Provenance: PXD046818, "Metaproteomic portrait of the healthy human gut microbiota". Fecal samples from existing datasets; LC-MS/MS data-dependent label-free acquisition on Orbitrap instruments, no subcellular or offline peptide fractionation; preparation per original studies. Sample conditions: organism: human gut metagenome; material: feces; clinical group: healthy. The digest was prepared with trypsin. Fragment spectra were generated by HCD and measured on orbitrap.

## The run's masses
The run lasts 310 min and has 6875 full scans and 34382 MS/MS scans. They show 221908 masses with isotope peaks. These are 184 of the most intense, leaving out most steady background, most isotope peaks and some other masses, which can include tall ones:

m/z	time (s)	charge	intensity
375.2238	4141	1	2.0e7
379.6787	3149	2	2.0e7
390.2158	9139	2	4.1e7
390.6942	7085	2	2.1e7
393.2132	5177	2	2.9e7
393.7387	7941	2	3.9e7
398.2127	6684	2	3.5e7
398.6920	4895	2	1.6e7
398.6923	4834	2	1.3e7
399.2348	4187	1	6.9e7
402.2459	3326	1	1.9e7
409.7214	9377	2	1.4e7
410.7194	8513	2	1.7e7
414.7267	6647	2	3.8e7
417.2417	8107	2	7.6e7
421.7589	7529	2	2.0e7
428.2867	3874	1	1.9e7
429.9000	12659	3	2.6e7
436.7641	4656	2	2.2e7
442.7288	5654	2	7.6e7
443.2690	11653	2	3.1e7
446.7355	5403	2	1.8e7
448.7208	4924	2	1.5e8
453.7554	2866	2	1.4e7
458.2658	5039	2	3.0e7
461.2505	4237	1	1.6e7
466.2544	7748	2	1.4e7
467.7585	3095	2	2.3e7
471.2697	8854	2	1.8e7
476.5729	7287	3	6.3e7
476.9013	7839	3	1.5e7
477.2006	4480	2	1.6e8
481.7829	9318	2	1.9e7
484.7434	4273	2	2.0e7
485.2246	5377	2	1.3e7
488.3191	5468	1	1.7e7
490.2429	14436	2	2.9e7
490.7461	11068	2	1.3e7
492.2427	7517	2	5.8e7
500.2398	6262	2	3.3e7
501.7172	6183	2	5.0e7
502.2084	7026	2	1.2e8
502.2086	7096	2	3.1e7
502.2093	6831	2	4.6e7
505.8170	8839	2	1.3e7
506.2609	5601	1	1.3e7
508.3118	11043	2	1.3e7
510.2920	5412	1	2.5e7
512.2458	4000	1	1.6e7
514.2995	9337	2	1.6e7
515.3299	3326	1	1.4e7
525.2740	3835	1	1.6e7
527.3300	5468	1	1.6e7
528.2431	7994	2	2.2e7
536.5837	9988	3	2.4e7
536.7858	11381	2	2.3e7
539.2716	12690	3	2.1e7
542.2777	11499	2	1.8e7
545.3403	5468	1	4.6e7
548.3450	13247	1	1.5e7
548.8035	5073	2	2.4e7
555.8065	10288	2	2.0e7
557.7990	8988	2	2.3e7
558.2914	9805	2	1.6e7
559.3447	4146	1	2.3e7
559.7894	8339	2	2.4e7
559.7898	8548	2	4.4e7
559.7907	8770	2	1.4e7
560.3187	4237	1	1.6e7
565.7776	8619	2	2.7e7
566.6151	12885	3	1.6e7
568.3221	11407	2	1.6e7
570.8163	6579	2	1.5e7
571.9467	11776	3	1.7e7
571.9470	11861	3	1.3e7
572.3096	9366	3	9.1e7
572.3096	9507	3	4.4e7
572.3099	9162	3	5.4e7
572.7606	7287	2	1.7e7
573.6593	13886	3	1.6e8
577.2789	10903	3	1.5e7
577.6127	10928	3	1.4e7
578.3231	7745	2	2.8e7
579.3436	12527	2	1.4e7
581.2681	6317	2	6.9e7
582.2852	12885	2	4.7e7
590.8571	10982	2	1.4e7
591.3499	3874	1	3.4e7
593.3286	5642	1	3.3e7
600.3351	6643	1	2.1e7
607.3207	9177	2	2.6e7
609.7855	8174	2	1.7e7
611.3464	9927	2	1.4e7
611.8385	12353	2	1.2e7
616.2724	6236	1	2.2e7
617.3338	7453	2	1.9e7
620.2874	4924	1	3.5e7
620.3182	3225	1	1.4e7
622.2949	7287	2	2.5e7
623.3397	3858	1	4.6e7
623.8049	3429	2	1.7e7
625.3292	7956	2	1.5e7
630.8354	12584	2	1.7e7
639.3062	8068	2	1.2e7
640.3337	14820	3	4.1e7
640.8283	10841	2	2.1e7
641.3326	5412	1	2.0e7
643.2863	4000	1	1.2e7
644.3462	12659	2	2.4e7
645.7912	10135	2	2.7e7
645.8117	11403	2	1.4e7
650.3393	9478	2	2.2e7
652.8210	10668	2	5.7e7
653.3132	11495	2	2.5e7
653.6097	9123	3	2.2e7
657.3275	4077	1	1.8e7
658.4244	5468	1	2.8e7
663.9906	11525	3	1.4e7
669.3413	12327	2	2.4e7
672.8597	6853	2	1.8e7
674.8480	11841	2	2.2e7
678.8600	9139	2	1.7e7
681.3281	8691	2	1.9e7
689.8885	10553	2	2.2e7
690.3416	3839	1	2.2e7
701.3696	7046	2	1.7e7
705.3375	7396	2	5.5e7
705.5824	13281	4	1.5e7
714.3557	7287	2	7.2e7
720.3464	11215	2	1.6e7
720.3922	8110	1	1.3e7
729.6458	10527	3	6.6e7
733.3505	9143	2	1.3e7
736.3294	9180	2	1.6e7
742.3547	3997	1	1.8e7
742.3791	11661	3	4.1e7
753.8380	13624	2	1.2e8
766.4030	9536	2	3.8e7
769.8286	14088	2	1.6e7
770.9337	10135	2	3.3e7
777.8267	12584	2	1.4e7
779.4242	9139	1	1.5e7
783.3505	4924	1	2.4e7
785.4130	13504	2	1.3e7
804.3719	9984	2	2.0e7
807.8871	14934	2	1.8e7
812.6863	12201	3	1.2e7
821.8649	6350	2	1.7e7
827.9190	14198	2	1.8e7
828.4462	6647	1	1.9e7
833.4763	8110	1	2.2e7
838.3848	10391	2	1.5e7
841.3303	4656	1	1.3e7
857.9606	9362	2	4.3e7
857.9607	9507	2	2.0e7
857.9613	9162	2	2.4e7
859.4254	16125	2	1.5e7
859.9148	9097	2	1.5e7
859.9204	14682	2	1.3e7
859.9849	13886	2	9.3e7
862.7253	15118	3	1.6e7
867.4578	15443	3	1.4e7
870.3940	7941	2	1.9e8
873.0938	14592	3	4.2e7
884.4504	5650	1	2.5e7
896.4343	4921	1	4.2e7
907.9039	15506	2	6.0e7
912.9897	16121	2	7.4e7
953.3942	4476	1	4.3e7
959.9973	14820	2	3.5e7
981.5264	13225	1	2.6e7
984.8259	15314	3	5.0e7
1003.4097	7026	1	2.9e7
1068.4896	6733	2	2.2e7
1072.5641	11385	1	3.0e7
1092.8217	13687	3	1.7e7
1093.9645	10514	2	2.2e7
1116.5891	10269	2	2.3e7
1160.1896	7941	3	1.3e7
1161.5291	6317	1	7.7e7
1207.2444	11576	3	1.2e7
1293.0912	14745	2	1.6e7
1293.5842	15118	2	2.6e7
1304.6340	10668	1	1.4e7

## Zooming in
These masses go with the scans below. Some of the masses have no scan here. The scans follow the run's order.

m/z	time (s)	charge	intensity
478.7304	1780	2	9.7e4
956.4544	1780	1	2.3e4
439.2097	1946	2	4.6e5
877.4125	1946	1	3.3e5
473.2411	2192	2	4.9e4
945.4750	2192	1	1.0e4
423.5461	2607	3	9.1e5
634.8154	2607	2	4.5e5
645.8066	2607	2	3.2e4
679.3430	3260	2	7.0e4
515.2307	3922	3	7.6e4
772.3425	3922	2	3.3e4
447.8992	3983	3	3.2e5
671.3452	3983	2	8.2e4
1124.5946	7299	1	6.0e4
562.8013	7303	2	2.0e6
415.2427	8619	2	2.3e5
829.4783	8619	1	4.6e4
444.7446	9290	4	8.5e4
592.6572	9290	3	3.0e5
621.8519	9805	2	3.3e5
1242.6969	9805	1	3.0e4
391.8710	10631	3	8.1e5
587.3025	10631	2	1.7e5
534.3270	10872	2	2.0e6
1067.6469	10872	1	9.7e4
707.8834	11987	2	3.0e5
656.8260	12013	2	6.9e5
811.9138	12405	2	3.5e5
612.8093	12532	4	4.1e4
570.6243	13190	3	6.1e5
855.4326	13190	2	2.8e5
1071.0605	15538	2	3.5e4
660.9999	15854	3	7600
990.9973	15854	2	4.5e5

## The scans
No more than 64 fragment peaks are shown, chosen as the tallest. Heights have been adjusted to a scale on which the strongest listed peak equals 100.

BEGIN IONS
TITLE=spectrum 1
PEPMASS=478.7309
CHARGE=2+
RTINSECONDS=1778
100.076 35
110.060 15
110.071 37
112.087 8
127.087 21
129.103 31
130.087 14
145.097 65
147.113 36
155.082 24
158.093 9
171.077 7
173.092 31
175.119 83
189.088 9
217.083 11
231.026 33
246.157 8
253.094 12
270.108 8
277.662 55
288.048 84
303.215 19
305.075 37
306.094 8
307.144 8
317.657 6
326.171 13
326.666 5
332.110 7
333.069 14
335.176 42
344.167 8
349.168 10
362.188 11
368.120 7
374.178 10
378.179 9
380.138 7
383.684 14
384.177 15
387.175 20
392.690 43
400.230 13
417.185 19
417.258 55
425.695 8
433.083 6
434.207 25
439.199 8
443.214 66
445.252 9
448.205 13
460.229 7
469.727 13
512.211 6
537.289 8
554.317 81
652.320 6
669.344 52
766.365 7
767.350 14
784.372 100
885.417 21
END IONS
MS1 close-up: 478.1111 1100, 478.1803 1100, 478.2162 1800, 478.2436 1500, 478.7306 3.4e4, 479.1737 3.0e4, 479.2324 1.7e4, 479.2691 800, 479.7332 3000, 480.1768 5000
Proposed peptide: ATDDHNKR (confidence 99%)
Ions assigned: 784.372: y6; 175.119: y1; 554.317: y4; 443.214: y7^2; 145.097: a2; 417.258: y3; 277.662: y4^2; 669.344: y5; 392.690: y6^2; 335.176: y5^2; 110.071: imm. H; 173.092: b2; 434.207: y7-18^2; 155.082: b2-18; 885.417: y7; 303.215: y2; 384.177: y6-17^2; 767.350: y6-17; 383.684: y6-18^2; 400.230: y3-17; 326.171: y5-18^2; 469.727: precursor-18^2; 253.094: DH internal; 217.083: TD internal; 189.088: TD-28 internal; 158.093: y1-17; 537.289: y4-17; 270.108: b3-18; 112.087: imm. R-17; 766.365: y6-18; 368.120: DDH internal; 332.110: TDD internal; 652.320: y5-17; 326.666: y5-17^2

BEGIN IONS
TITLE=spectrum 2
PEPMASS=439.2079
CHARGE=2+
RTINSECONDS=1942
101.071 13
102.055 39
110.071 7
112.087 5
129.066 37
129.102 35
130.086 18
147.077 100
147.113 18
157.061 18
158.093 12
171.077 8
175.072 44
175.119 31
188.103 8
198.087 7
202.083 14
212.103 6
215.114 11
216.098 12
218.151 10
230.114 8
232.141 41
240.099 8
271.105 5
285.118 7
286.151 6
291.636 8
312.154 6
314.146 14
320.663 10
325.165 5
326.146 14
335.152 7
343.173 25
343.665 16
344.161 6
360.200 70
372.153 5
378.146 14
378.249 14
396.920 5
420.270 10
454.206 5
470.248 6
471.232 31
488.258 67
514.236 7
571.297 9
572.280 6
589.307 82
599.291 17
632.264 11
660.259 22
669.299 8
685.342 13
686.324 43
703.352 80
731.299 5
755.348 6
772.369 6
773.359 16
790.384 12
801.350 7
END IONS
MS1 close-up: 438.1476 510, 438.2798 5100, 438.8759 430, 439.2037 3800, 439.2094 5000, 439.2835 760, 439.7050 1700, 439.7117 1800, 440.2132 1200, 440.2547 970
Proposed peptide: SSNTQQGR (confidence 99%)
Ions assigned: 147.077: a2; 589.307: y5; 703.352: y6; 360.200: y3; 488.258: y4; 175.072: b2; 686.324: y6-17; 232.141: y2; 471.232: y4-17; 175.119: y1; 343.173: y3-17; 157.061: b2-18; 343.665: y6-17^2; 773.359: y7-17; 314.146: QQG internal; 202.083: SN internal; 685.342: y6-18; 101.071: imm. Q; 158.093: y1-17; 216.098: NT internal; 790.384: y7; 215.114: y2-17; 571.297: y5-18; 188.103: NT-28 internal; 230.114: TQ internal; 198.087: NT-18 internal; 470.248: y4-18; 572.280: y5-17; 772.369: y7-18; 212.103: TQ-18 internal; 286.151: y5-18^2; 372.153: b4-18; 112.087: imm. R-17; 271.105: b3-18

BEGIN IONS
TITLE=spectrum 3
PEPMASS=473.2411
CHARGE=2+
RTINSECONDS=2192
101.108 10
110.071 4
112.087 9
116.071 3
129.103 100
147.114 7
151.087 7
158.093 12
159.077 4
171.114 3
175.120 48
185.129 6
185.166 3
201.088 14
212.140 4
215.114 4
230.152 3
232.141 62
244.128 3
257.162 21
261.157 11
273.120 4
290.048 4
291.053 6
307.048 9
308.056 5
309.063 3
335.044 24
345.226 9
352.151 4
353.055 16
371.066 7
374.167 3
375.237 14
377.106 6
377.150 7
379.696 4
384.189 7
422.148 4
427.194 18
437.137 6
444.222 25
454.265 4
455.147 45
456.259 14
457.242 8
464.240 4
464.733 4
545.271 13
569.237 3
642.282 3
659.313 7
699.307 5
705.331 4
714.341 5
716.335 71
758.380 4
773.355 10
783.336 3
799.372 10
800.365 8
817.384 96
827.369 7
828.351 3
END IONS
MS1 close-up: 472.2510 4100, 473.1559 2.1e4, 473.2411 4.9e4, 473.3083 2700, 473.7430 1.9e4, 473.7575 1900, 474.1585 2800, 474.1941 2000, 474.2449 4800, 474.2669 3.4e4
Proposed peptide: KTGNTPDGR (confidence 99%)
Ions assigned: 817.384: y8; 716.335: y7; 232.141: y2; 175.120: y1; 444.222: y4; 427.194: y4-17; 545.271: y5; 158.093: y1-17; 101.108: a1; 799.372: y8-18; 112.087: imm. R-17; 800.365: y8-17; 659.313: y6; 384.189: b4-17; 699.307: y7-17; 714.341: b7; 464.733: precursor-17^2; 212.140: b2-18; 273.120: TGN internal; 215.114: y2-17; 464.240: precursor-18^2; 159.077: TG internal; 374.167: TGNT internal; 642.282: y6-17; 230.152: b2

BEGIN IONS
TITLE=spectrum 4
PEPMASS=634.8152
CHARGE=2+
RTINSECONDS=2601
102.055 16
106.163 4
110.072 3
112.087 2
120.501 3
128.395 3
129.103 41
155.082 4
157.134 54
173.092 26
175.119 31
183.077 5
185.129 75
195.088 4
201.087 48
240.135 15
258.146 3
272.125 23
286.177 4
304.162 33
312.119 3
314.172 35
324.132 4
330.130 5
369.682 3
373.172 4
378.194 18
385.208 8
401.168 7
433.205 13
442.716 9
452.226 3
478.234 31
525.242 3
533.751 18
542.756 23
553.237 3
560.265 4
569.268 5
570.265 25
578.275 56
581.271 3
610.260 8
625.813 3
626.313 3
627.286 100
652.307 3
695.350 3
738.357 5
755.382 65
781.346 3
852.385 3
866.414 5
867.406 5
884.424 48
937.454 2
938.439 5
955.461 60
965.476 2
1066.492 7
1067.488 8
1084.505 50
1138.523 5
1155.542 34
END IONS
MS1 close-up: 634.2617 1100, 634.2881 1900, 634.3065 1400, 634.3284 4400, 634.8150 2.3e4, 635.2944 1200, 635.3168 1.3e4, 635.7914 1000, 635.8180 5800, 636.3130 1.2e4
Proposed peptide: IAEAEKGHEER (confidence 99%)
Ions assigned: 627.286: y5; 185.129: b2; 755.382: y6; 955.461: y8; 578.275: y10^2; 157.134: a2; 1084.505: y9; 884.424: y7; 201.087: AE internal; 314.172: b3; 1155.542: y10; 304.162: y2; 175.119: y1; 478.234: y8^2; 173.092: AE-28 internal; 570.265: y4; 272.125: AEA internal; 542.756: y9^2; 533.751: y9-18^2; 378.194: y6^2; 102.055: imm. E; 240.135: EK-18 internal; 433.205: y3; 442.716: y7^2; 385.208: b4; 610.260: y5-17; 1067.488: y9-17; 401.168: AEAE internal; 1066.492: y9-18; 866.414: y7-18; 738.357: y6-17; 867.406: y7-17; 569.268: y10-18^2; 1138.523: y10-17; 183.077: AE-18 internal; 938.439: y8-17; 330.130: EAE internal; 324.132: GHE internal; 286.177: a3; 195.088: GH internal; 369.682: y6-17^2; 110.072: imm. H; 258.146: EK internal; 626.313: precursor-18^2 M+1; 553.237: y4-17; 452.226: EKGH internal; 625.813: precursor-18^2; 312.119: EAE-18 internal; 112.087: imm. R-17; 937.454: y8-18; 965.476: b9

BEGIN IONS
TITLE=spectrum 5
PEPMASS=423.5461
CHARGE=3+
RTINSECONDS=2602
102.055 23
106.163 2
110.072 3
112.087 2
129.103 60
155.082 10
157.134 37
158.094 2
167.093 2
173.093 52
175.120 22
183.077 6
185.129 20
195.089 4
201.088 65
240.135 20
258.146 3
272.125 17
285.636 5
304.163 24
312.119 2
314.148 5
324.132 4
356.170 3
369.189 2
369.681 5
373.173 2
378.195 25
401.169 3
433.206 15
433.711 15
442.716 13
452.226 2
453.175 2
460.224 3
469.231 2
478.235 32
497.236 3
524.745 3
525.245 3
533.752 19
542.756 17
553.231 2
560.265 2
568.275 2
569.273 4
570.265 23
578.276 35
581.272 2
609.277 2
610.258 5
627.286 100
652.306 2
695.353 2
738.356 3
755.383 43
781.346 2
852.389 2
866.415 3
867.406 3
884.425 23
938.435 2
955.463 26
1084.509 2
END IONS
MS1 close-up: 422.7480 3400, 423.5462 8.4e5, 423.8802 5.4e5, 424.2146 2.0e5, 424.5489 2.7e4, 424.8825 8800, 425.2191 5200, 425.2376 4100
Same neutral mass as scan 4, at another charge and at about the same time. Recurring here: scan 4's y6^2, y7, y7^2, y8, y8^2, y9, y9^2 and y10^2.
Proposed peptide: IAEAEKGHEER (confidence 99%)
Ions assigned: 627.286: y5; 201.088: AE internal; 173.093: AE-28 internal; 755.383: y6; 157.134: a2; 578.276: y10^2; 478.235: y8^2; 955.463: y8; 378.195: y6^2; 304.163: y2; 570.265: y4; 102.055: imm. E; 884.425: y7; 175.120: y1; 185.129: b2; 240.135: EK-18 internal; 533.752: y9-18^2; 542.756: y9^2; 272.125: AEA internal; 433.711: y7-18^2; 433.206: y3; 442.716: y7^2; 183.077: AE-18 internal; 285.636: y4^2; 314.148: y5^2; 369.681: y6-17^2; 610.258: y5-17; 195.089: GH internal; 324.132: GHE internal; 569.273: y10-18^2; 867.406: y7-17; 258.146: EK internal; 866.415: y7-18; 110.072: imm. H; 401.169: AEAE internal; 738.356: y6-17; 167.093: GH-28 internal; 469.231: y8-18^2; 453.175: GHEE internal; 938.435: y8-17; 452.226: EKGH internal; 1084.509: y9; 369.189: y6-18^2; 609.277: y5-18; 158.094: y1-17; 112.087: imm. R-17

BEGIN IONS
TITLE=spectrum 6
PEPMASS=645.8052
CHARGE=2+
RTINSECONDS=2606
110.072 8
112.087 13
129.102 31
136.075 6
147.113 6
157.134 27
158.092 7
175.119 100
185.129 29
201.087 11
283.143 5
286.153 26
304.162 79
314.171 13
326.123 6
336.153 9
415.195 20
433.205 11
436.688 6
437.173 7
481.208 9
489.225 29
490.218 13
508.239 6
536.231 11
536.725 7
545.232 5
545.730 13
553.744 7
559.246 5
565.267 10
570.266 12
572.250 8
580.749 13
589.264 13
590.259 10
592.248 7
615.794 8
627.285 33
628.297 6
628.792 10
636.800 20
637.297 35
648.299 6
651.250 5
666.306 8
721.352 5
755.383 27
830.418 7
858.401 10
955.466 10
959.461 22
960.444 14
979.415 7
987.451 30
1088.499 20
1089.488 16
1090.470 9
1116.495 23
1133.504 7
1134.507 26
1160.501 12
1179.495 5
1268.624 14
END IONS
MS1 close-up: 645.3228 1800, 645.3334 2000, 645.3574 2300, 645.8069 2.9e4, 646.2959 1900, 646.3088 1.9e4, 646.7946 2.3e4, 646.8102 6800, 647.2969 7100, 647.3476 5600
Relative to scan 5, this peptide measures about 21.98 Da heavier. Recurring here: that scan's b2, y1, y2, y3, y4, y5, y6 and y8. Moved by the same mass, divided by the ion's charge: that scan's y9^2 to 553.744, y10^2 to 589.264.
Proposed peptide: IAEAEKGHEER, carrying a sodium ion in place of a proton (+21.982 Da) at an undetermined site (confidence 90%)
Ions assigned: 175.119: y1; 304.162: y2; 637.297: precursor-17^2; 627.285: y5; 987.451: b9; 185.129: b2; 755.383: y6; 157.134: a2; 286.153: y2-18; 1116.495: b10; 959.461: a9; 1088.499: a10; 415.195: y3-18; 636.800: precursor-18^2; 580.749: y10-17^2; 112.087: imm. R-17; 589.264: y10^2; 570.266: y4; 1160.501: y10-17; 536.231: b5; 433.205: y3; 201.087: AE internal; 858.401: b8; 955.466: y8; 336.153: b3; 110.072: imm. H; 553.744: y9^2; 158.092: y1-17; 830.418: a8; 508.239: a5; 545.232: y9-17^2; 721.352: b7

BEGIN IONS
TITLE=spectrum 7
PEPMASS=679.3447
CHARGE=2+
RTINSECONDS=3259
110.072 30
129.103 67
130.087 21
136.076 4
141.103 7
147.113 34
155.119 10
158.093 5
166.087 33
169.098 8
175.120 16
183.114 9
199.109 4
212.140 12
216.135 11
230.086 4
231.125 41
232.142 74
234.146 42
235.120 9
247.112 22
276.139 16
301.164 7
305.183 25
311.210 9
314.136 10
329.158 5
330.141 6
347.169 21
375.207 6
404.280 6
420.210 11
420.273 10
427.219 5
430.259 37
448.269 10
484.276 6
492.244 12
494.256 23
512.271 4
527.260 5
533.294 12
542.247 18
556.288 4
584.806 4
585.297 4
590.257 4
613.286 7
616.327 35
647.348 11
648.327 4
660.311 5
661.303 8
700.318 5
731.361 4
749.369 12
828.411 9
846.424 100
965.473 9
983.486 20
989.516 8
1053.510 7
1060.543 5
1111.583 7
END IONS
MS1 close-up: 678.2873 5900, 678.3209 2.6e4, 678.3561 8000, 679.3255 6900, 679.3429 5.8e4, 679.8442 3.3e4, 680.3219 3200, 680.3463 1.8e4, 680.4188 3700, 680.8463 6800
Proposed peptide: VM[+15.9949]KHPTDLDASK (confidence 99%)
Ions assigned: 846.424: y8; 129.103: y1-18; 234.146: y2; 147.113: y1; 110.072: imm. H; 305.183: y3; 494.256: b4-18; 247.112: b2; 130.087: y1-17; 983.486: y9; 542.247: PTDLD internal; 276.139: M[+15.9949]K internal; 533.294: y5; 492.244: y9^2; 749.369: y7; 647.348: precursor-64^2; 420.210: y4; 216.135: y2-18; 448.269: b4-64; 314.136: PTD internal; 183.114: b2-64; 311.210: b3-64; 965.473: y9-18; 828.411: y8-18; 235.120: HP internal; 1111.583: y10; 1053.510: b9; 613.286: PTDLDA internal; 375.207: b3; 427.219: PTDL internal; 1060.543: b10-64; 527.260: b9^2; 731.361: y7-18; 556.288: y10^2; 648.327: y6; 199.109: PT internal; 512.271: b4

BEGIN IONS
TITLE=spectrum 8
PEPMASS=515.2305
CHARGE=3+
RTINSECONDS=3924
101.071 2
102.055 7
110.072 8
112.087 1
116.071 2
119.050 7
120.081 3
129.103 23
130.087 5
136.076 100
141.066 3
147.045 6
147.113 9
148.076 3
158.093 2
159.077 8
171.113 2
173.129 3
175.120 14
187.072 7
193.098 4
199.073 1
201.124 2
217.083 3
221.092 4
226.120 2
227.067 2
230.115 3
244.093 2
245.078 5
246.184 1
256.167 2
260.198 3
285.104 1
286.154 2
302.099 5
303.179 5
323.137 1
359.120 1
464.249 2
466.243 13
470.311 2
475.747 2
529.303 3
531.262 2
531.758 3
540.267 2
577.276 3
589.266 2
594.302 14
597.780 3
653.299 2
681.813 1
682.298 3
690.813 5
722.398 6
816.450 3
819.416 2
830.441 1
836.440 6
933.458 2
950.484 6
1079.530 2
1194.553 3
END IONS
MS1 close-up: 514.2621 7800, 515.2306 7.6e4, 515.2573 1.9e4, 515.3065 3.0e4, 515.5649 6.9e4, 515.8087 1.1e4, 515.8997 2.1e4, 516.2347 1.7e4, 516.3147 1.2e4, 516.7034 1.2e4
Proposed peptide: YGEDENNKQYQR (confidence 99%)
Ions assigned: 136.076: imm. Y; 594.302: y4; 175.120: y1; 466.243: y3; 159.077: GE-28 internal; 187.072: GE internal; 102.055: imm. E; 722.398: y5; 950.484: y7; 836.440: y6; 303.179: y2; 302.099: GED internal; 245.078: ED internal; 690.813: y11^2; 221.092: b2; 193.098: a2; 597.780: y9^2; 682.298: y11-17^2; 577.276: y4-17; 217.083: ED-28 internal; 1194.553: y9; 531.758: y8-17^2; 540.267: y8^2; 101.071: imm. Q; 475.747: y7^2; 531.262: y8-18^2; 933.458: y7-17; 227.067: ED-18 internal; 286.154: y2-17; 1079.530: y8; 244.093: EN internal; 819.416: y6-17; 158.093: y1-17; 589.266: y9-17^2; 653.299: y10-18^2; 359.120: DEN internal; 681.813: y11-18^2; 112.087: imm. R-17

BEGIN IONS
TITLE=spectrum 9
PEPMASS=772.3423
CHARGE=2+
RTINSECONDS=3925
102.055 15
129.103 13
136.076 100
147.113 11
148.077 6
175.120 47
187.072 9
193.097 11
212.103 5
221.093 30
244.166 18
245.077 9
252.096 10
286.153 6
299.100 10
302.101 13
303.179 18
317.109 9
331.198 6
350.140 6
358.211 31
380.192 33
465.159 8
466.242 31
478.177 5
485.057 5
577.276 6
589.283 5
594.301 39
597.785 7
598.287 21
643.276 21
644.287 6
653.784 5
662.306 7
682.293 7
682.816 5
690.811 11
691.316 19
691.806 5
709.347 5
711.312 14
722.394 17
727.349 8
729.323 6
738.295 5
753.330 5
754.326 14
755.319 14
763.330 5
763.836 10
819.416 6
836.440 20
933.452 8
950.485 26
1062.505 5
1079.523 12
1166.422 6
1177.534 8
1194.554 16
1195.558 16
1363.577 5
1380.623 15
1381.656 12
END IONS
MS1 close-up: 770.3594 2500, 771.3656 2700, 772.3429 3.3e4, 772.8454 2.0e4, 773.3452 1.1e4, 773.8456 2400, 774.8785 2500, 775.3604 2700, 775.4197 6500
The same neutral mass as scan 8, at another charge and at about the same time. Shared peaks include that scan's y4, y5, y6, y7, y8, y9, y9^2 and y11^2.
Proposed peptide: YGEDENNKQYQR (confidence 99%)
Ions assigned: 136.076: imm. Y; 175.120: y1; 594.301: y4; 466.242: y3; 221.093: b2; 950.485: y7; 836.440: y6; 303.179: y2; 722.394: y5; 1195.558: y9 M+1; 1194.554: y9; 102.055: imm. E; 1380.623: y11; 302.101: GED internal; 1079.523: y8; 193.097: a2; 690.811: y11^2; 763.836: precursor-17^2; 245.077: ED internal; 187.072: GE internal; 933.452: y7-17; 1177.534: y9-17; 465.159: b4; 597.785: y9^2; 662.306: y10^2; 682.293: y11-17^2; 577.276: y4-17; 350.140: b3; 819.416: y6-17; 286.153: y2-17; 1363.577: y11-17; 1062.505: y8-17; 763.330: precursor-18^2; 653.784: y10-17^2

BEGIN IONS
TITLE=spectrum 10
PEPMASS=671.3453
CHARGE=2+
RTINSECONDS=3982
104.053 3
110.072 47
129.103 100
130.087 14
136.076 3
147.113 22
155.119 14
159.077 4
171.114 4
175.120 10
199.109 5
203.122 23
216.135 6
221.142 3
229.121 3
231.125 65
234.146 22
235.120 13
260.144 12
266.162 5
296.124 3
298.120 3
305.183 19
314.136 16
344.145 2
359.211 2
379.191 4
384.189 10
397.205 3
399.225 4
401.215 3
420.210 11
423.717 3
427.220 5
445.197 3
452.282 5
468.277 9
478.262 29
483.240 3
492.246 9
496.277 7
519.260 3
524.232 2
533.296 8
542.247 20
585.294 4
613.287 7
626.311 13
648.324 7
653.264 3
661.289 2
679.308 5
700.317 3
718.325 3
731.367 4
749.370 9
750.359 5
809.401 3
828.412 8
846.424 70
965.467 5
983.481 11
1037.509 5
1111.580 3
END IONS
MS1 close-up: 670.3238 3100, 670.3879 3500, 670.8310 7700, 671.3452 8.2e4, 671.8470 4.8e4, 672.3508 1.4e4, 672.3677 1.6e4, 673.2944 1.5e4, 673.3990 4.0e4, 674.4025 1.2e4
Compared with scan 7, this peptide measures about 16.00 Da lighter. The peaks in common include that scan's y4, y5, y6, y7, y8, y9, y9^2 and y10. Shifted by that mass, divided by the ion's charge: scan 7's b3 to 359.211, b4 to 496.277, b9 to 1037.509, b9^2 to 519.260.
Proposed peptide: VMKHPTDLDASK (confidence 99%)
Ions assigned: 129.103: y1-18; 846.424: y8; 110.072: imm. H; 478.262: b4-18; 203.122: a2; 234.146: y2; 147.113: y1; 542.247: PTDLD internal; 305.183: y3; 314.136: PTD internal; 130.087: y1-17; 235.120: HP internal; 260.144: MK internal; 983.481: y9; 420.210: y4; 468.277: a4; 492.246: y9^2; 749.370: y7; 828.412: y8-18; 533.296: y5; 496.277: b4; 648.324: y6; 613.287: PTDLDA internal; 216.135: y2-18; 965.467: y9-18; 427.220: PTDL internal; 266.162: KH internal; 199.109: PT internal; 1037.509: b9; 171.114: PT-28 internal; 731.367: y7-18; 159.077: AS internal; 423.717: y8^2; 519.260: b9^2; 483.240: y9-18^2; 1111.580: y10; 296.124: PTD-18 internal; 397.205: MKH internal; 809.401: b7; 104.053: imm. M; 229.121: DL internal; 445.197: TDLD internal; 359.211: b3; 344.145: DLD internal

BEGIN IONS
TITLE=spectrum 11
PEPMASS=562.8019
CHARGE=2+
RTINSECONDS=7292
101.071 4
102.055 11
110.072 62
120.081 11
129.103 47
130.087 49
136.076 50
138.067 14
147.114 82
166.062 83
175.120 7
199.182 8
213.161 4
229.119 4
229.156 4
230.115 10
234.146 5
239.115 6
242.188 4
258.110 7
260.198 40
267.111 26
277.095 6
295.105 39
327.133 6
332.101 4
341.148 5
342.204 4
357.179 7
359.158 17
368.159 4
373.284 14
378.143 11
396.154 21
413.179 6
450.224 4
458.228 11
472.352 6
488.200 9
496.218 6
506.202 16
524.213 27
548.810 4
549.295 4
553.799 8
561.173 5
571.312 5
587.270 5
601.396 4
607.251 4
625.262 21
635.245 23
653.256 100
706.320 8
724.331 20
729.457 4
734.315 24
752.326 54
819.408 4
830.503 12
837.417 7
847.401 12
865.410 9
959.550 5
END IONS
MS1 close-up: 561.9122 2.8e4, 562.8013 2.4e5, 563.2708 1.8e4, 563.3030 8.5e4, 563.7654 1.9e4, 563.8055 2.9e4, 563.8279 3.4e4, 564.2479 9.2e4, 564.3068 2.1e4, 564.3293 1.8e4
Proposed peptide: [+27.9949]-HETQEVLIK (confidence 90%)
Ions assigned: 653.256: b5; 166.062: b1; 147.114: y1; 110.072: imm. H; 752.326: b6; 130.087: y1-17; 129.103: y1-18; 260.198: y2; 295.105: b2; 524.213: b4; 267.111: a2; 734.315: b6-18; 635.245: b5-18; 625.262: a5; 396.154: b3; 724.331: a6; 359.158: ETQ internal; 506.202: b4-18; 373.284: y3; 138.067: a1; 830.503: y7; 847.401: b7-18; 102.055: imm. E; 378.143: b3-18; 458.228: TQEV internal; 230.115: TQ internal; 865.410: b7; 488.200: ETQE internal; 553.799: precursor-18^2; 357.179: QEV internal; 837.417: a7; 258.110: QE internal; 277.095: b2-18; 327.133: b5^2; 496.218: a4; 472.352: y4; 959.550: y8; 341.148: ETQ-18 internal; 229.119: EV internal; 242.188: y2-18; 101.071: imm. Q; 729.457: y6; 342.204: EVL internal; 368.159: a3; 601.396: y5; 213.161: VL internal

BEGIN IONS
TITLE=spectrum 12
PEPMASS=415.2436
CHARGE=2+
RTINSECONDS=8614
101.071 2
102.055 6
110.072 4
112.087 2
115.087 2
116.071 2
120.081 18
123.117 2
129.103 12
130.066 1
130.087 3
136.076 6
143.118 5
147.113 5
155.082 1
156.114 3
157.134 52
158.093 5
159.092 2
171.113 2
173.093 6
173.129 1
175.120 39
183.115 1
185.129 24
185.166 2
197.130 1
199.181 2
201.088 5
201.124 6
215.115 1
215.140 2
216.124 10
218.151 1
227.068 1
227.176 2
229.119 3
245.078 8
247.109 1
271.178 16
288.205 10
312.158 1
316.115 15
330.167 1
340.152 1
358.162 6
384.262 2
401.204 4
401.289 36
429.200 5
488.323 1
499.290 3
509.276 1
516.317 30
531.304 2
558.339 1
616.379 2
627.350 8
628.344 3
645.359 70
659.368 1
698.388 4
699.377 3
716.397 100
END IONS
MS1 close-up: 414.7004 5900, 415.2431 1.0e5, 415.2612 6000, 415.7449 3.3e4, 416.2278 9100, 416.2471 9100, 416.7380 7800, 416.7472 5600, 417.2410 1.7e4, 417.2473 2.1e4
Proposed peptide: LAEDILR (confidence 98%)
Ions assigned: 716.397: y6; 645.359: y5; 157.134: a2; 175.120: y1; 401.289: y3; 516.317: y4; 185.129: b2; 271.178: y2-17; 316.115: AED internal; 288.205: y2; 627.350: y5-18; 245.078: ED internal; 201.124: DI-28 internal; 358.162: EDI internal; 102.055: imm. E; 173.093: AE-28 internal; 201.088: AE internal; 158.093: y1-17; 429.200: b4; 401.204: a4; 698.388: y6-18; 229.119: DI internal; 499.290: y4-17; 699.377: y6-17; 384.262: y3-17; 199.181: IL-28 internal; 227.176: IL internal; 112.087: imm. R-17; 340.152: EDI-18 internal; 227.068: ED-18 internal

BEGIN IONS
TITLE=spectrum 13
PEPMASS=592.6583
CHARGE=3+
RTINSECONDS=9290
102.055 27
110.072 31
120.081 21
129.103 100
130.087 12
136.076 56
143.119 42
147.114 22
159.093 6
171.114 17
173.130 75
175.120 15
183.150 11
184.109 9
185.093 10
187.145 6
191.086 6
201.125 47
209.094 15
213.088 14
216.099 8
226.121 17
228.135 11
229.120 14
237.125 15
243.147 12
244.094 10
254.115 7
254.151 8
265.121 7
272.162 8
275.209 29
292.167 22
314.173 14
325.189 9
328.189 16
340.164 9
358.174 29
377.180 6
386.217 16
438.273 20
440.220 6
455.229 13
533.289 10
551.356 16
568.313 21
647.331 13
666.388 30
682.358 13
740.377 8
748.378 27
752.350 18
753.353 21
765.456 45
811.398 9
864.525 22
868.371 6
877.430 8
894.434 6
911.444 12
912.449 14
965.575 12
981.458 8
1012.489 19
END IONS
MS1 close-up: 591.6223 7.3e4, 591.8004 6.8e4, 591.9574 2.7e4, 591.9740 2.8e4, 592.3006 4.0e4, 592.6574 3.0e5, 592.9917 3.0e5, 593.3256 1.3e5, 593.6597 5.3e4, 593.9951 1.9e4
Proposed peptide: NKDPLNETVVDLYKK (confidence 99%)
Ions assigned: 129.103: y1-18; 136.076: imm. Y; 765.456: y6; 666.388: y5; 358.174: b3; 275.209: y2; 102.055: imm. E; 147.114: y1; 864.525: y7; 568.313: b5; 438.273: y3; 226.121: b2-17; 328.189: VDL internal; 551.356: y4; 314.173: VVD internal; 912.449: b8; 682.358: b6; 455.229: b4; 965.575: y8; 243.147: b2; 130.087: y1-17; 325.189: PLN internal; 811.398: b7; 340.164: b3-18; 894.434: b8-18; 440.220: DPLN internal

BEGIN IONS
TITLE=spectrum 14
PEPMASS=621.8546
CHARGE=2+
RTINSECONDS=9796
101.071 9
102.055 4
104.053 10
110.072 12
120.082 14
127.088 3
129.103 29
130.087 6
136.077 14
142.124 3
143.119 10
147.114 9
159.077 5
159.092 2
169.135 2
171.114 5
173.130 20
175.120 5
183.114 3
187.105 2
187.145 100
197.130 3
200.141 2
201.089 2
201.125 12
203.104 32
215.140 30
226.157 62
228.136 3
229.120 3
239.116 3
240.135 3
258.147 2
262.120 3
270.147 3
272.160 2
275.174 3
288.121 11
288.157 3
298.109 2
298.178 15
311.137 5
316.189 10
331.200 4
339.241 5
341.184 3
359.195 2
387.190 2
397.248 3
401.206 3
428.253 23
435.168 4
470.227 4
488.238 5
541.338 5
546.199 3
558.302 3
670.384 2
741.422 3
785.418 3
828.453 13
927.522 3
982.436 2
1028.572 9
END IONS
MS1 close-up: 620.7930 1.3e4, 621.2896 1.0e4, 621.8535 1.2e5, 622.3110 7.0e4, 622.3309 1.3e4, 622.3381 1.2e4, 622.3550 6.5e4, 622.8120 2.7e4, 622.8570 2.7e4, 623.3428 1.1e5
Proposed peptide: TITVSAELPKPS (confidence 99%)
Ions assigned: 187.145: a2; 226.157: PK internal; 203.104: y2; 215.140: b2; 428.253: y4; 173.130: TV-28 internal; 298.178: b3-18; 828.453: y8; 201.125: TV internal; 288.121: SAE internal; 316.189: b3; 1028.572: y10; 339.241: LPK internal; 541.338: y5; 159.077: SA internal; 331.200: y3; 102.055: imm. E; 197.130: b2-18; 288.157: TVS internal; 927.522: y9; 741.422: y7; 401.206: SAEL internal; 183.114: TV-18 internal; 240.135: VSA-18 internal; 397.248: b4-18; 270.147: TVS-18 internal; 670.384: y6; 387.190: VSAE internal; 201.089: AE internal; 359.195: TVSA internal; 258.147: VSA internal

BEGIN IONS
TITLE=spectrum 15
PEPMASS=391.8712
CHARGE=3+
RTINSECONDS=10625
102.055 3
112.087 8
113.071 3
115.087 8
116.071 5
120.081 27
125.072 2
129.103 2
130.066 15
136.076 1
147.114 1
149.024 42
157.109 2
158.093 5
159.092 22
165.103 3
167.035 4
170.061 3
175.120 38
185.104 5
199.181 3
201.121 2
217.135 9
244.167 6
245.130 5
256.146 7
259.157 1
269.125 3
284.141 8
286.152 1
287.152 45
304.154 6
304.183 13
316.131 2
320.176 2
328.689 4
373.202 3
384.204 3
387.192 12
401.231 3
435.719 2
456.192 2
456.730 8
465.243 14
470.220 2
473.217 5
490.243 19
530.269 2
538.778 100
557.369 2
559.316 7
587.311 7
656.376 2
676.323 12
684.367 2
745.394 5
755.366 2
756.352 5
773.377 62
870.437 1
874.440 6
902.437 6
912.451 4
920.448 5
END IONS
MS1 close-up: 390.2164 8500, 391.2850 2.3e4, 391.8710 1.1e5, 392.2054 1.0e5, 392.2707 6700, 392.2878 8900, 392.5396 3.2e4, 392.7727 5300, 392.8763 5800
Proposed peptide: PFRPWWER (confidence 99%)
Ions assigned: 538.778: y7^2; 773.377: y5; 175.120: y1; 120.081: imm. F; 159.092: imm. W; 490.243: y3; 465.243: y6^2; 676.323: y4; 387.192: y5^2; 217.135: a2; 284.141: PW internal; 112.087: imm. R-17; 456.730: y6-17^2; 256.146: PW-28 internal; 587.311: FRPW internal; 245.130: b2; 756.352: y5-17; 158.093: y1-17; 473.217: y3-17; 912.451: y6-17; 401.231: b3; 102.055: imm. E; 384.204: b3-17; 755.366: y5-18; 157.109: y1-18; 316.131: WE internal; 530.269: y7-17^2; 470.220: PWW internal; 684.367: b5; 201.121: b3^2; 286.152: y2-18

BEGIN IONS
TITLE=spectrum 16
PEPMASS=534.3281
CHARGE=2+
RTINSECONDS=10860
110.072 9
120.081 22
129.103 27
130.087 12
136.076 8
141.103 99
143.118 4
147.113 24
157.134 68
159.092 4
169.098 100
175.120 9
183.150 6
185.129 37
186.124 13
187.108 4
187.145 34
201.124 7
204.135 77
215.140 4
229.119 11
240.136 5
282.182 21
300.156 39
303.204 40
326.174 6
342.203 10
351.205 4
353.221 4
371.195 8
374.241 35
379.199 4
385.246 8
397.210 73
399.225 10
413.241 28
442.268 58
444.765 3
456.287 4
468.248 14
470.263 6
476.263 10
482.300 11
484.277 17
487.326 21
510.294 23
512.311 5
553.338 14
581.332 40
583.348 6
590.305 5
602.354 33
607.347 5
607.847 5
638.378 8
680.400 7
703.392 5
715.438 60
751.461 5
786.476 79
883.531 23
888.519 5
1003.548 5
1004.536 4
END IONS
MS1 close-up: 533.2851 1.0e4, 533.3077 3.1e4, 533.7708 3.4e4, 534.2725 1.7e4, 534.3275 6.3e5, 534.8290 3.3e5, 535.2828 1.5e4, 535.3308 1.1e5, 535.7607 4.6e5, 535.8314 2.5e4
Proposed peptide: IAPALDIAVGK (confidence 99%)
Ions assigned: 169.098: AP internal; 141.103: AP-28 internal; 786.476: y8; 204.135: y2; 397.210: PALD internal; 157.134: a2; 715.438: y7; 442.268: y9^2; 303.204: y3; 581.332: b6; 300.156: ALD internal; 185.129: b2; 374.241: y4; 602.354: y6; 413.241: ALDI internal; 129.103: y1-18; 147.113: y1; 510.294: PALDI internal; 883.531: y9; 282.182: b3; 487.326: y5; 553.338: a6; 186.124: y2-18; 130.087: y1-17; 229.119: LD internal; 399.225: DIAV internal; 342.203: LDI internal; 201.124: LD-28 internal; 240.136: APA internal; 353.221: b4; 187.108: y2-17

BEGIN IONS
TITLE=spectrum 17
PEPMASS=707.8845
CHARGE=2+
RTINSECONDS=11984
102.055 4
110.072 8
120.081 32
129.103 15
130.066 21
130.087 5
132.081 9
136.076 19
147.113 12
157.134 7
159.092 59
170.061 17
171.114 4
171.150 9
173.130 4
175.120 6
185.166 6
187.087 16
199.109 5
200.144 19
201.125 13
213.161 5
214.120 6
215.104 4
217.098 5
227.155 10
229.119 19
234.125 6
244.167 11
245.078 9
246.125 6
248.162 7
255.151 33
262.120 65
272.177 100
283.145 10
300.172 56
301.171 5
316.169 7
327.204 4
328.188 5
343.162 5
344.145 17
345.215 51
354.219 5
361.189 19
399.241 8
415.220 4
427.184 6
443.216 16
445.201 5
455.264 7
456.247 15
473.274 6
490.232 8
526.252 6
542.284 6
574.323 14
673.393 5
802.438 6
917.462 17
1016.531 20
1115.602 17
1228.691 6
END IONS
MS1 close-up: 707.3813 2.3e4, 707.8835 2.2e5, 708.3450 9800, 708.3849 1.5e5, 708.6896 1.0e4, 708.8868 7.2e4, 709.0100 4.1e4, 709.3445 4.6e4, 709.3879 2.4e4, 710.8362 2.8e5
Proposed peptide: WLVVDEVTQPTK (confidence 99%)
Ions assigned: 272.177: a2; 159.092: imm. W; 300.172: b2; 345.215: y3; 1016.531: y9; 229.119: EV internal; 1115.602: y10; 344.145: VDE internal; 917.462: y8; 443.216: VVDE internal; 456.247: y4-17; 129.103: y1-18; 574.323: y5; 201.125: VT internal; 147.113: y1; 245.078: DE internal; 399.241: b3; 248.162: y2; 455.264: y4-18; 802.438: y7; 473.274: y4; 1228.691: y11; 185.166: LV-28 internal; 673.393: y6; 213.161: LV internal; 130.087: y1-17; 199.109: PT internal; 328.188: y3-17; 102.055: imm. E; 215.104: VD internal; 327.204: y3-18; 171.114: PT-28 internal; 173.130: VT-28 internal

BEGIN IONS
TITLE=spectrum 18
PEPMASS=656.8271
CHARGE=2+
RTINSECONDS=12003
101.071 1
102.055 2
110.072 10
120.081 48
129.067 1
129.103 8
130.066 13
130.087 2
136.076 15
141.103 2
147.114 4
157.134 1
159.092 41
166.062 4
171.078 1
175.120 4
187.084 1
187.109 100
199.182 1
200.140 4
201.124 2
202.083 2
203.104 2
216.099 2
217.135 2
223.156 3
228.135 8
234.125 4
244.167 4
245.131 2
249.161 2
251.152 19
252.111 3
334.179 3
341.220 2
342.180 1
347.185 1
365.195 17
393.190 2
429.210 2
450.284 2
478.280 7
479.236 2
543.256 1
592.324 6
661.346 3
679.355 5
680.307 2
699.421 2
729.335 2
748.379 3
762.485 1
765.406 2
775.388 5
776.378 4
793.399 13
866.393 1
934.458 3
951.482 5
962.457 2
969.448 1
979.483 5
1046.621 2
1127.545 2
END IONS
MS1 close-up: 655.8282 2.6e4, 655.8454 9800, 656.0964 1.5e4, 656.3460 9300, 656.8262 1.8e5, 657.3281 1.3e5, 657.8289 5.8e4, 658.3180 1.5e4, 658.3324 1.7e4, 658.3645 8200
Proposed peptide: LHNLNSNWFPA (confidence 99%)
Ions assigned: 187.109: y2; 120.081: imm. F; 159.092: imm. W; 251.152: b2; 365.195: b3; 793.399: b7; 110.072: imm. H; 228.135: NL internal; 478.280: b4; 592.324: b5; 775.388: b7-18; 979.483: b8; 679.355: b6; 951.482: a8; 776.378: b7-17; 200.140: NL-28 internal; 334.179: y3; 223.156: a2; 252.111: HN internal; 661.346: b6-18; 962.457: b8-17; 450.284: a4; 479.236: HNLN internal; 765.406: a7; 245.131: FP internal; 202.083: NS internal; 217.135: FP-28 internal; 429.210: NLNS internal; 342.180: NLN internal; 347.185: b3-18

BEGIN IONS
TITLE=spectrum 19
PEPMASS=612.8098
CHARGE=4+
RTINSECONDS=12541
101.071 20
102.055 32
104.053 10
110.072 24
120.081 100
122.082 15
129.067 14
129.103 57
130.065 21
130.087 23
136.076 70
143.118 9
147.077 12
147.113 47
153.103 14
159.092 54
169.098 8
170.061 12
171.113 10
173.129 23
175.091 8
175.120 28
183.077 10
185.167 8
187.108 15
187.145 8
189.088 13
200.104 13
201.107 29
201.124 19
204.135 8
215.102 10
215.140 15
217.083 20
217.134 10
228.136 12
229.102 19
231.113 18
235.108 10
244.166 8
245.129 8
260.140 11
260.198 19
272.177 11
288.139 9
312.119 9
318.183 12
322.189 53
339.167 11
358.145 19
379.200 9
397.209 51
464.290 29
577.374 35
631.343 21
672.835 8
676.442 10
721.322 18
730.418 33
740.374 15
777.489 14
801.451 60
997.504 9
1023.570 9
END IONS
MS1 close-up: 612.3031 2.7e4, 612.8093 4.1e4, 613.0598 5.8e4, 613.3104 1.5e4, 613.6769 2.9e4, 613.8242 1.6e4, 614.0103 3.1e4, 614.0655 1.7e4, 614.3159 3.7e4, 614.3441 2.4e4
Proposed peptide: PMEPTKHQYDVDTETVIGFLK (confidence 99%)
Ions assigned: 120.081: imm. F; 136.076: imm. Y; 129.103: y1-18; 147.113: y1; 577.374: y5; 102.055: imm. E; 464.290: y4; 201.107: a2; 110.072: imm. H; 130.087: y1-17; 101.071: imm. Q; 229.102: b2; 358.145: b3; 260.198: y2; 721.322: b12^2; 777.489: y7; 318.183: IGF internal; 104.053: imm. M; 676.442: y6; 997.504: y17^2; 204.135: y3^2

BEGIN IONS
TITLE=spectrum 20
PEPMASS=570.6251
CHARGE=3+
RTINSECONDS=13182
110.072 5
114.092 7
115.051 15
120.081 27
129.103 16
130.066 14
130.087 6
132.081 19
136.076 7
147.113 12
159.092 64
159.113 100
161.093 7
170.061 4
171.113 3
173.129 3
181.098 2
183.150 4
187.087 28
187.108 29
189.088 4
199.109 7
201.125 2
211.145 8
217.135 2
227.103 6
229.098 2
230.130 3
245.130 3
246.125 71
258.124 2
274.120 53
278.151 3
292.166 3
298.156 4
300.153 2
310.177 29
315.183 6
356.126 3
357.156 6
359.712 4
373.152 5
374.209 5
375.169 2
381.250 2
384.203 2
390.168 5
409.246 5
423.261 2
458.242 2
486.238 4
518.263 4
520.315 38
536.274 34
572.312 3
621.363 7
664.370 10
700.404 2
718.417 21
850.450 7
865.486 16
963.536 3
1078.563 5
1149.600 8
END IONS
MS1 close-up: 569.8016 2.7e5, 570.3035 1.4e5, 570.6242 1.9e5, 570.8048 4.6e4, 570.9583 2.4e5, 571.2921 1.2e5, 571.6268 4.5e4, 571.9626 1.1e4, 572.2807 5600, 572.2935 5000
Proposed peptide: SVTSWADLWKPEYK (confidence 99%)
Ions assigned: 159.113: a2; 246.125: SW-28 internal; 159.092: imm. W; 274.120: SW internal; 536.274: y4; 310.177: y2; 187.108: b2; 129.103: y1-18; 147.113: y1; 664.370: y5; 1149.600: y9; 136.076: imm. Y; 161.093: TS-28 internal; 850.450: y6; 199.109: PE-28 internal; 315.183: WK internal; 227.103: PE internal; 130.087: y1-17; 357.156: TSW-18 internal; 1078.563: y8; 373.152: WAD internal; 390.168: PEY internal; 189.088: TS internal; 518.263: y4-18; 486.238: WADL internal; 292.166: y2-18; 963.536: y7; 230.130: WA-28 internal; 173.129: VT-28 internal; 201.125: VT internal; 258.124: WA internal; 375.169: TSW internal

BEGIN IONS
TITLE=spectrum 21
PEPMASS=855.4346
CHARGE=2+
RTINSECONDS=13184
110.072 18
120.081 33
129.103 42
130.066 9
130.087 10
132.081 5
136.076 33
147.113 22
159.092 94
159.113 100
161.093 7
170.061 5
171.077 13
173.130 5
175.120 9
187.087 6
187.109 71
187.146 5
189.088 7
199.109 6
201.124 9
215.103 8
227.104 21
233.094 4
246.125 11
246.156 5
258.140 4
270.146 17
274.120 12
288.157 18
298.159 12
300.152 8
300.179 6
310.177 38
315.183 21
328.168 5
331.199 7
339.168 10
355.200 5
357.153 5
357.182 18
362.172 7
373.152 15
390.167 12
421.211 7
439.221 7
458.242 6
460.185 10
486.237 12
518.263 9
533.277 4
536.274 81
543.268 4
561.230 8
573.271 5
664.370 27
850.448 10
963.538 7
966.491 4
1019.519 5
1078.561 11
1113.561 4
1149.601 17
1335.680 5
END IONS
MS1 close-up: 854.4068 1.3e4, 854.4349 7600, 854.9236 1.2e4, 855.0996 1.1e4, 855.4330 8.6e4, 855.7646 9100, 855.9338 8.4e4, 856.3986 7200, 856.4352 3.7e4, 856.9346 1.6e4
The same neutral mass as scan 20, at another charge and at about the same time. Shared peaks include that scan's y1, y2, y4, y5, y6, y7, y8 and y9.
Proposed peptide: SVTSWADLWKPEYK (confidence 99%)
Ions assigned: 159.113: a2; 159.092: imm. W; 536.274: y4; 187.109: b2; 129.103: y1-18; 310.177: y2; 136.076: imm. Y; 664.370: y5; 147.113: y1; 315.183: WK internal; 227.104: PE internal; 357.182: b4-18; 288.157: b3; 270.146: b3-18; 1149.601: y9; 373.152: WAD internal; 171.077: TS-18 internal; 274.120: SW internal; 390.167: PEY internal; 486.237: WADL internal; 246.125: SW-28 internal; 1078.561: y8; 850.448: y6; 130.087: y1-17; 460.185: SWAD internal; 201.124: VT internal; 518.263: y4-18; 189.088: TS internal; 963.538: y7; 161.093: TS-28 internal; 439.221: y3; 421.211: y3-18; 199.109: PE-28 internal; 1335.680: y10; 355.200: KPE internal; 173.130: VT-28 internal

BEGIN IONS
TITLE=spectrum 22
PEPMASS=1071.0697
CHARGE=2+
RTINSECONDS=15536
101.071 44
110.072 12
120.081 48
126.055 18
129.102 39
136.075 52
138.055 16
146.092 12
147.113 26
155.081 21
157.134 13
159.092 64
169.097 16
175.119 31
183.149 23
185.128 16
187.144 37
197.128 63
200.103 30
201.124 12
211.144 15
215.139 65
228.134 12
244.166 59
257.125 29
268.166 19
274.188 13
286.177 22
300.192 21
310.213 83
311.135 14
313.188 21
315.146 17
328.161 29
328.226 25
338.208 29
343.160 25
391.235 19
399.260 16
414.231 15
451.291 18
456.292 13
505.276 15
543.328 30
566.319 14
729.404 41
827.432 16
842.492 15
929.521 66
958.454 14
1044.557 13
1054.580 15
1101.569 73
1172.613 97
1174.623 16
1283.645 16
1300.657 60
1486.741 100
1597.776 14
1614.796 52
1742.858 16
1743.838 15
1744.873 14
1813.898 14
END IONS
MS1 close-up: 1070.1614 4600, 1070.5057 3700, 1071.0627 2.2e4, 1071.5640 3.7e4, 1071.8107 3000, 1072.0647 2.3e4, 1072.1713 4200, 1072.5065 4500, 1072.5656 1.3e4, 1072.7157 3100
Proposed peptide: ITLAQQWQAGDSIWSRPAI (confidence 99%)
Ions assigned: 1486.741: y13; 1172.613: y11; 310.213: b3-18; 1101.569: y10; 929.521: y8; 215.139: b2; 159.092: imm. W; 197.128: b2-18; 1300.657: y12; 1614.796: y14; 101.071: imm. Q; 729.404: y6; 187.144: a2; 200.103: AQ internal; 543.328: y5; 257.125: QQ internal; 328.161: AQQ internal; 328.226: b3; 286.177: TLA internal; 313.188: LAQ internal; 300.192: y3; 268.166: TLA-18 internal; 315.146: QW internal; 185.128: y2-18; 1742.858: y15; 1283.645: y12-17; 169.097: PA internal; 399.260: b4; 842.492: y7; 1813.898: y16; 1597.776: y14-17; 1044.557: y9; 456.292: y4; 201.124: SI internal

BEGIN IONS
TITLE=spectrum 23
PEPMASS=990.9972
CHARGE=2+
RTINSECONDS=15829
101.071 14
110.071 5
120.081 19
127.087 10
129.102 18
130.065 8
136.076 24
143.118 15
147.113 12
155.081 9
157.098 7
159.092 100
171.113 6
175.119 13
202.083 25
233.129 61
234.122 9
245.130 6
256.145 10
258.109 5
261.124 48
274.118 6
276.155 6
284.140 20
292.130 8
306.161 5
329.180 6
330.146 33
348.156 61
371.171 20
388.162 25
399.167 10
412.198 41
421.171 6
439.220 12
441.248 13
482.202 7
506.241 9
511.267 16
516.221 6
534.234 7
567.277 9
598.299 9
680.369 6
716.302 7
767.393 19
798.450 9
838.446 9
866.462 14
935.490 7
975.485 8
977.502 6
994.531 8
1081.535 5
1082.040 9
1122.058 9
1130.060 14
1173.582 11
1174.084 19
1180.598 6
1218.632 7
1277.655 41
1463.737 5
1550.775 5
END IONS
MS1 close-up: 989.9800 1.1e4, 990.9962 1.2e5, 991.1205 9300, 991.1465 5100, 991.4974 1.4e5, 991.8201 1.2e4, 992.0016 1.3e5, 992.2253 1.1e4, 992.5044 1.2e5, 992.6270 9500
Proposed peptide: AVPYSWPWQVSLQYEK (confidence 99%)
Ions assigned: 159.092: imm. W; 348.156: PYS internal; 1277.655: y10; 412.198: PWQ internal; 330.146: PYS-18 internal; 136.076: imm. Y; 371.171: SWP internal; 767.393: y6; 129.102: y1-18; 511.267: PWQV internal; 143.118: a2; 866.462: y7; 101.071: imm. Q; 147.113: y1; 439.220: y3; 598.299: PWQVS internal; 567.277: y4; 994.531: y8; 534.234: PYSW internal; 977.502: y8-17; 680.369: y5; 329.180: SLQ internal; 1180.598: y9; 421.171: QYE internal; 171.113: b2; 276.155: y2; 1463.737: y11; 1550.775: y12

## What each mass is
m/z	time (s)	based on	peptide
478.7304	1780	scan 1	ATDDHNKR
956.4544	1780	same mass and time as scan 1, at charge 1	ATDDHNKR
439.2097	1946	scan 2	SSNTQQGR
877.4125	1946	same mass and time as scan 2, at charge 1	SSNTQQGR
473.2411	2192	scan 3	KTGNTPDGR
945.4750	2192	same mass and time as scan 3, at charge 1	KTGNTPDGR
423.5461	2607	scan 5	IAEAEKGHEER
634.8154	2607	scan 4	IAEAEKGHEER
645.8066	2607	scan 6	IAEAEKGHEER plus a sodium ion in place of a proton (+21.982 Da), site not determined
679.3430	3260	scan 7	VM[+15.9949]KHPTDLDASK
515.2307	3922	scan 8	YGEDENNKQYQR
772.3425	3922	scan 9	YGEDENNKQYQR
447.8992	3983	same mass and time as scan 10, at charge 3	VMKHPTDLDASK
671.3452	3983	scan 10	VMKHPTDLDASK
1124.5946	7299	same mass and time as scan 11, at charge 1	[+27.9949]-HETQEVLIK
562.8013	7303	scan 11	[+27.9949]-HETQEVLIK
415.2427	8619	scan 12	LAEDILR
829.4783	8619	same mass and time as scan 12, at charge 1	LAEDILR
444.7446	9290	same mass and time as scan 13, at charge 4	NKDPLNETVVDLYKK
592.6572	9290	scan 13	NKDPLNETVVDLYKK
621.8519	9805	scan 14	TITVSAELPKPS
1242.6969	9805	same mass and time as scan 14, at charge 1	TITVSAELPKPS
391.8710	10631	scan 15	PFRPWWER
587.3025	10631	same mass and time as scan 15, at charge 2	PFRPWWER
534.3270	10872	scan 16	IAPALDIAVGK
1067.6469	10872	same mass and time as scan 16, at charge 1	IAPALDIAVGK
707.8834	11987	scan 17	WLVVDEVTQPTK
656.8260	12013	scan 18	LHNLNSNWFPA
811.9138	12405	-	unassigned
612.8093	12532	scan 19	PMEPTKHQYDVDTETVIGFLK
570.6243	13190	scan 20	SVTSWADLWKPEYK
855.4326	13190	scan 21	SVTSWADLWKPEYK
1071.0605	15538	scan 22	ITLAQQWQAGDSIWSRPAI
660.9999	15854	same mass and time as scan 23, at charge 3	AVPYSWPWQVSLQYEK
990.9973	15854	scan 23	AVPYSWPWQVSLQYEK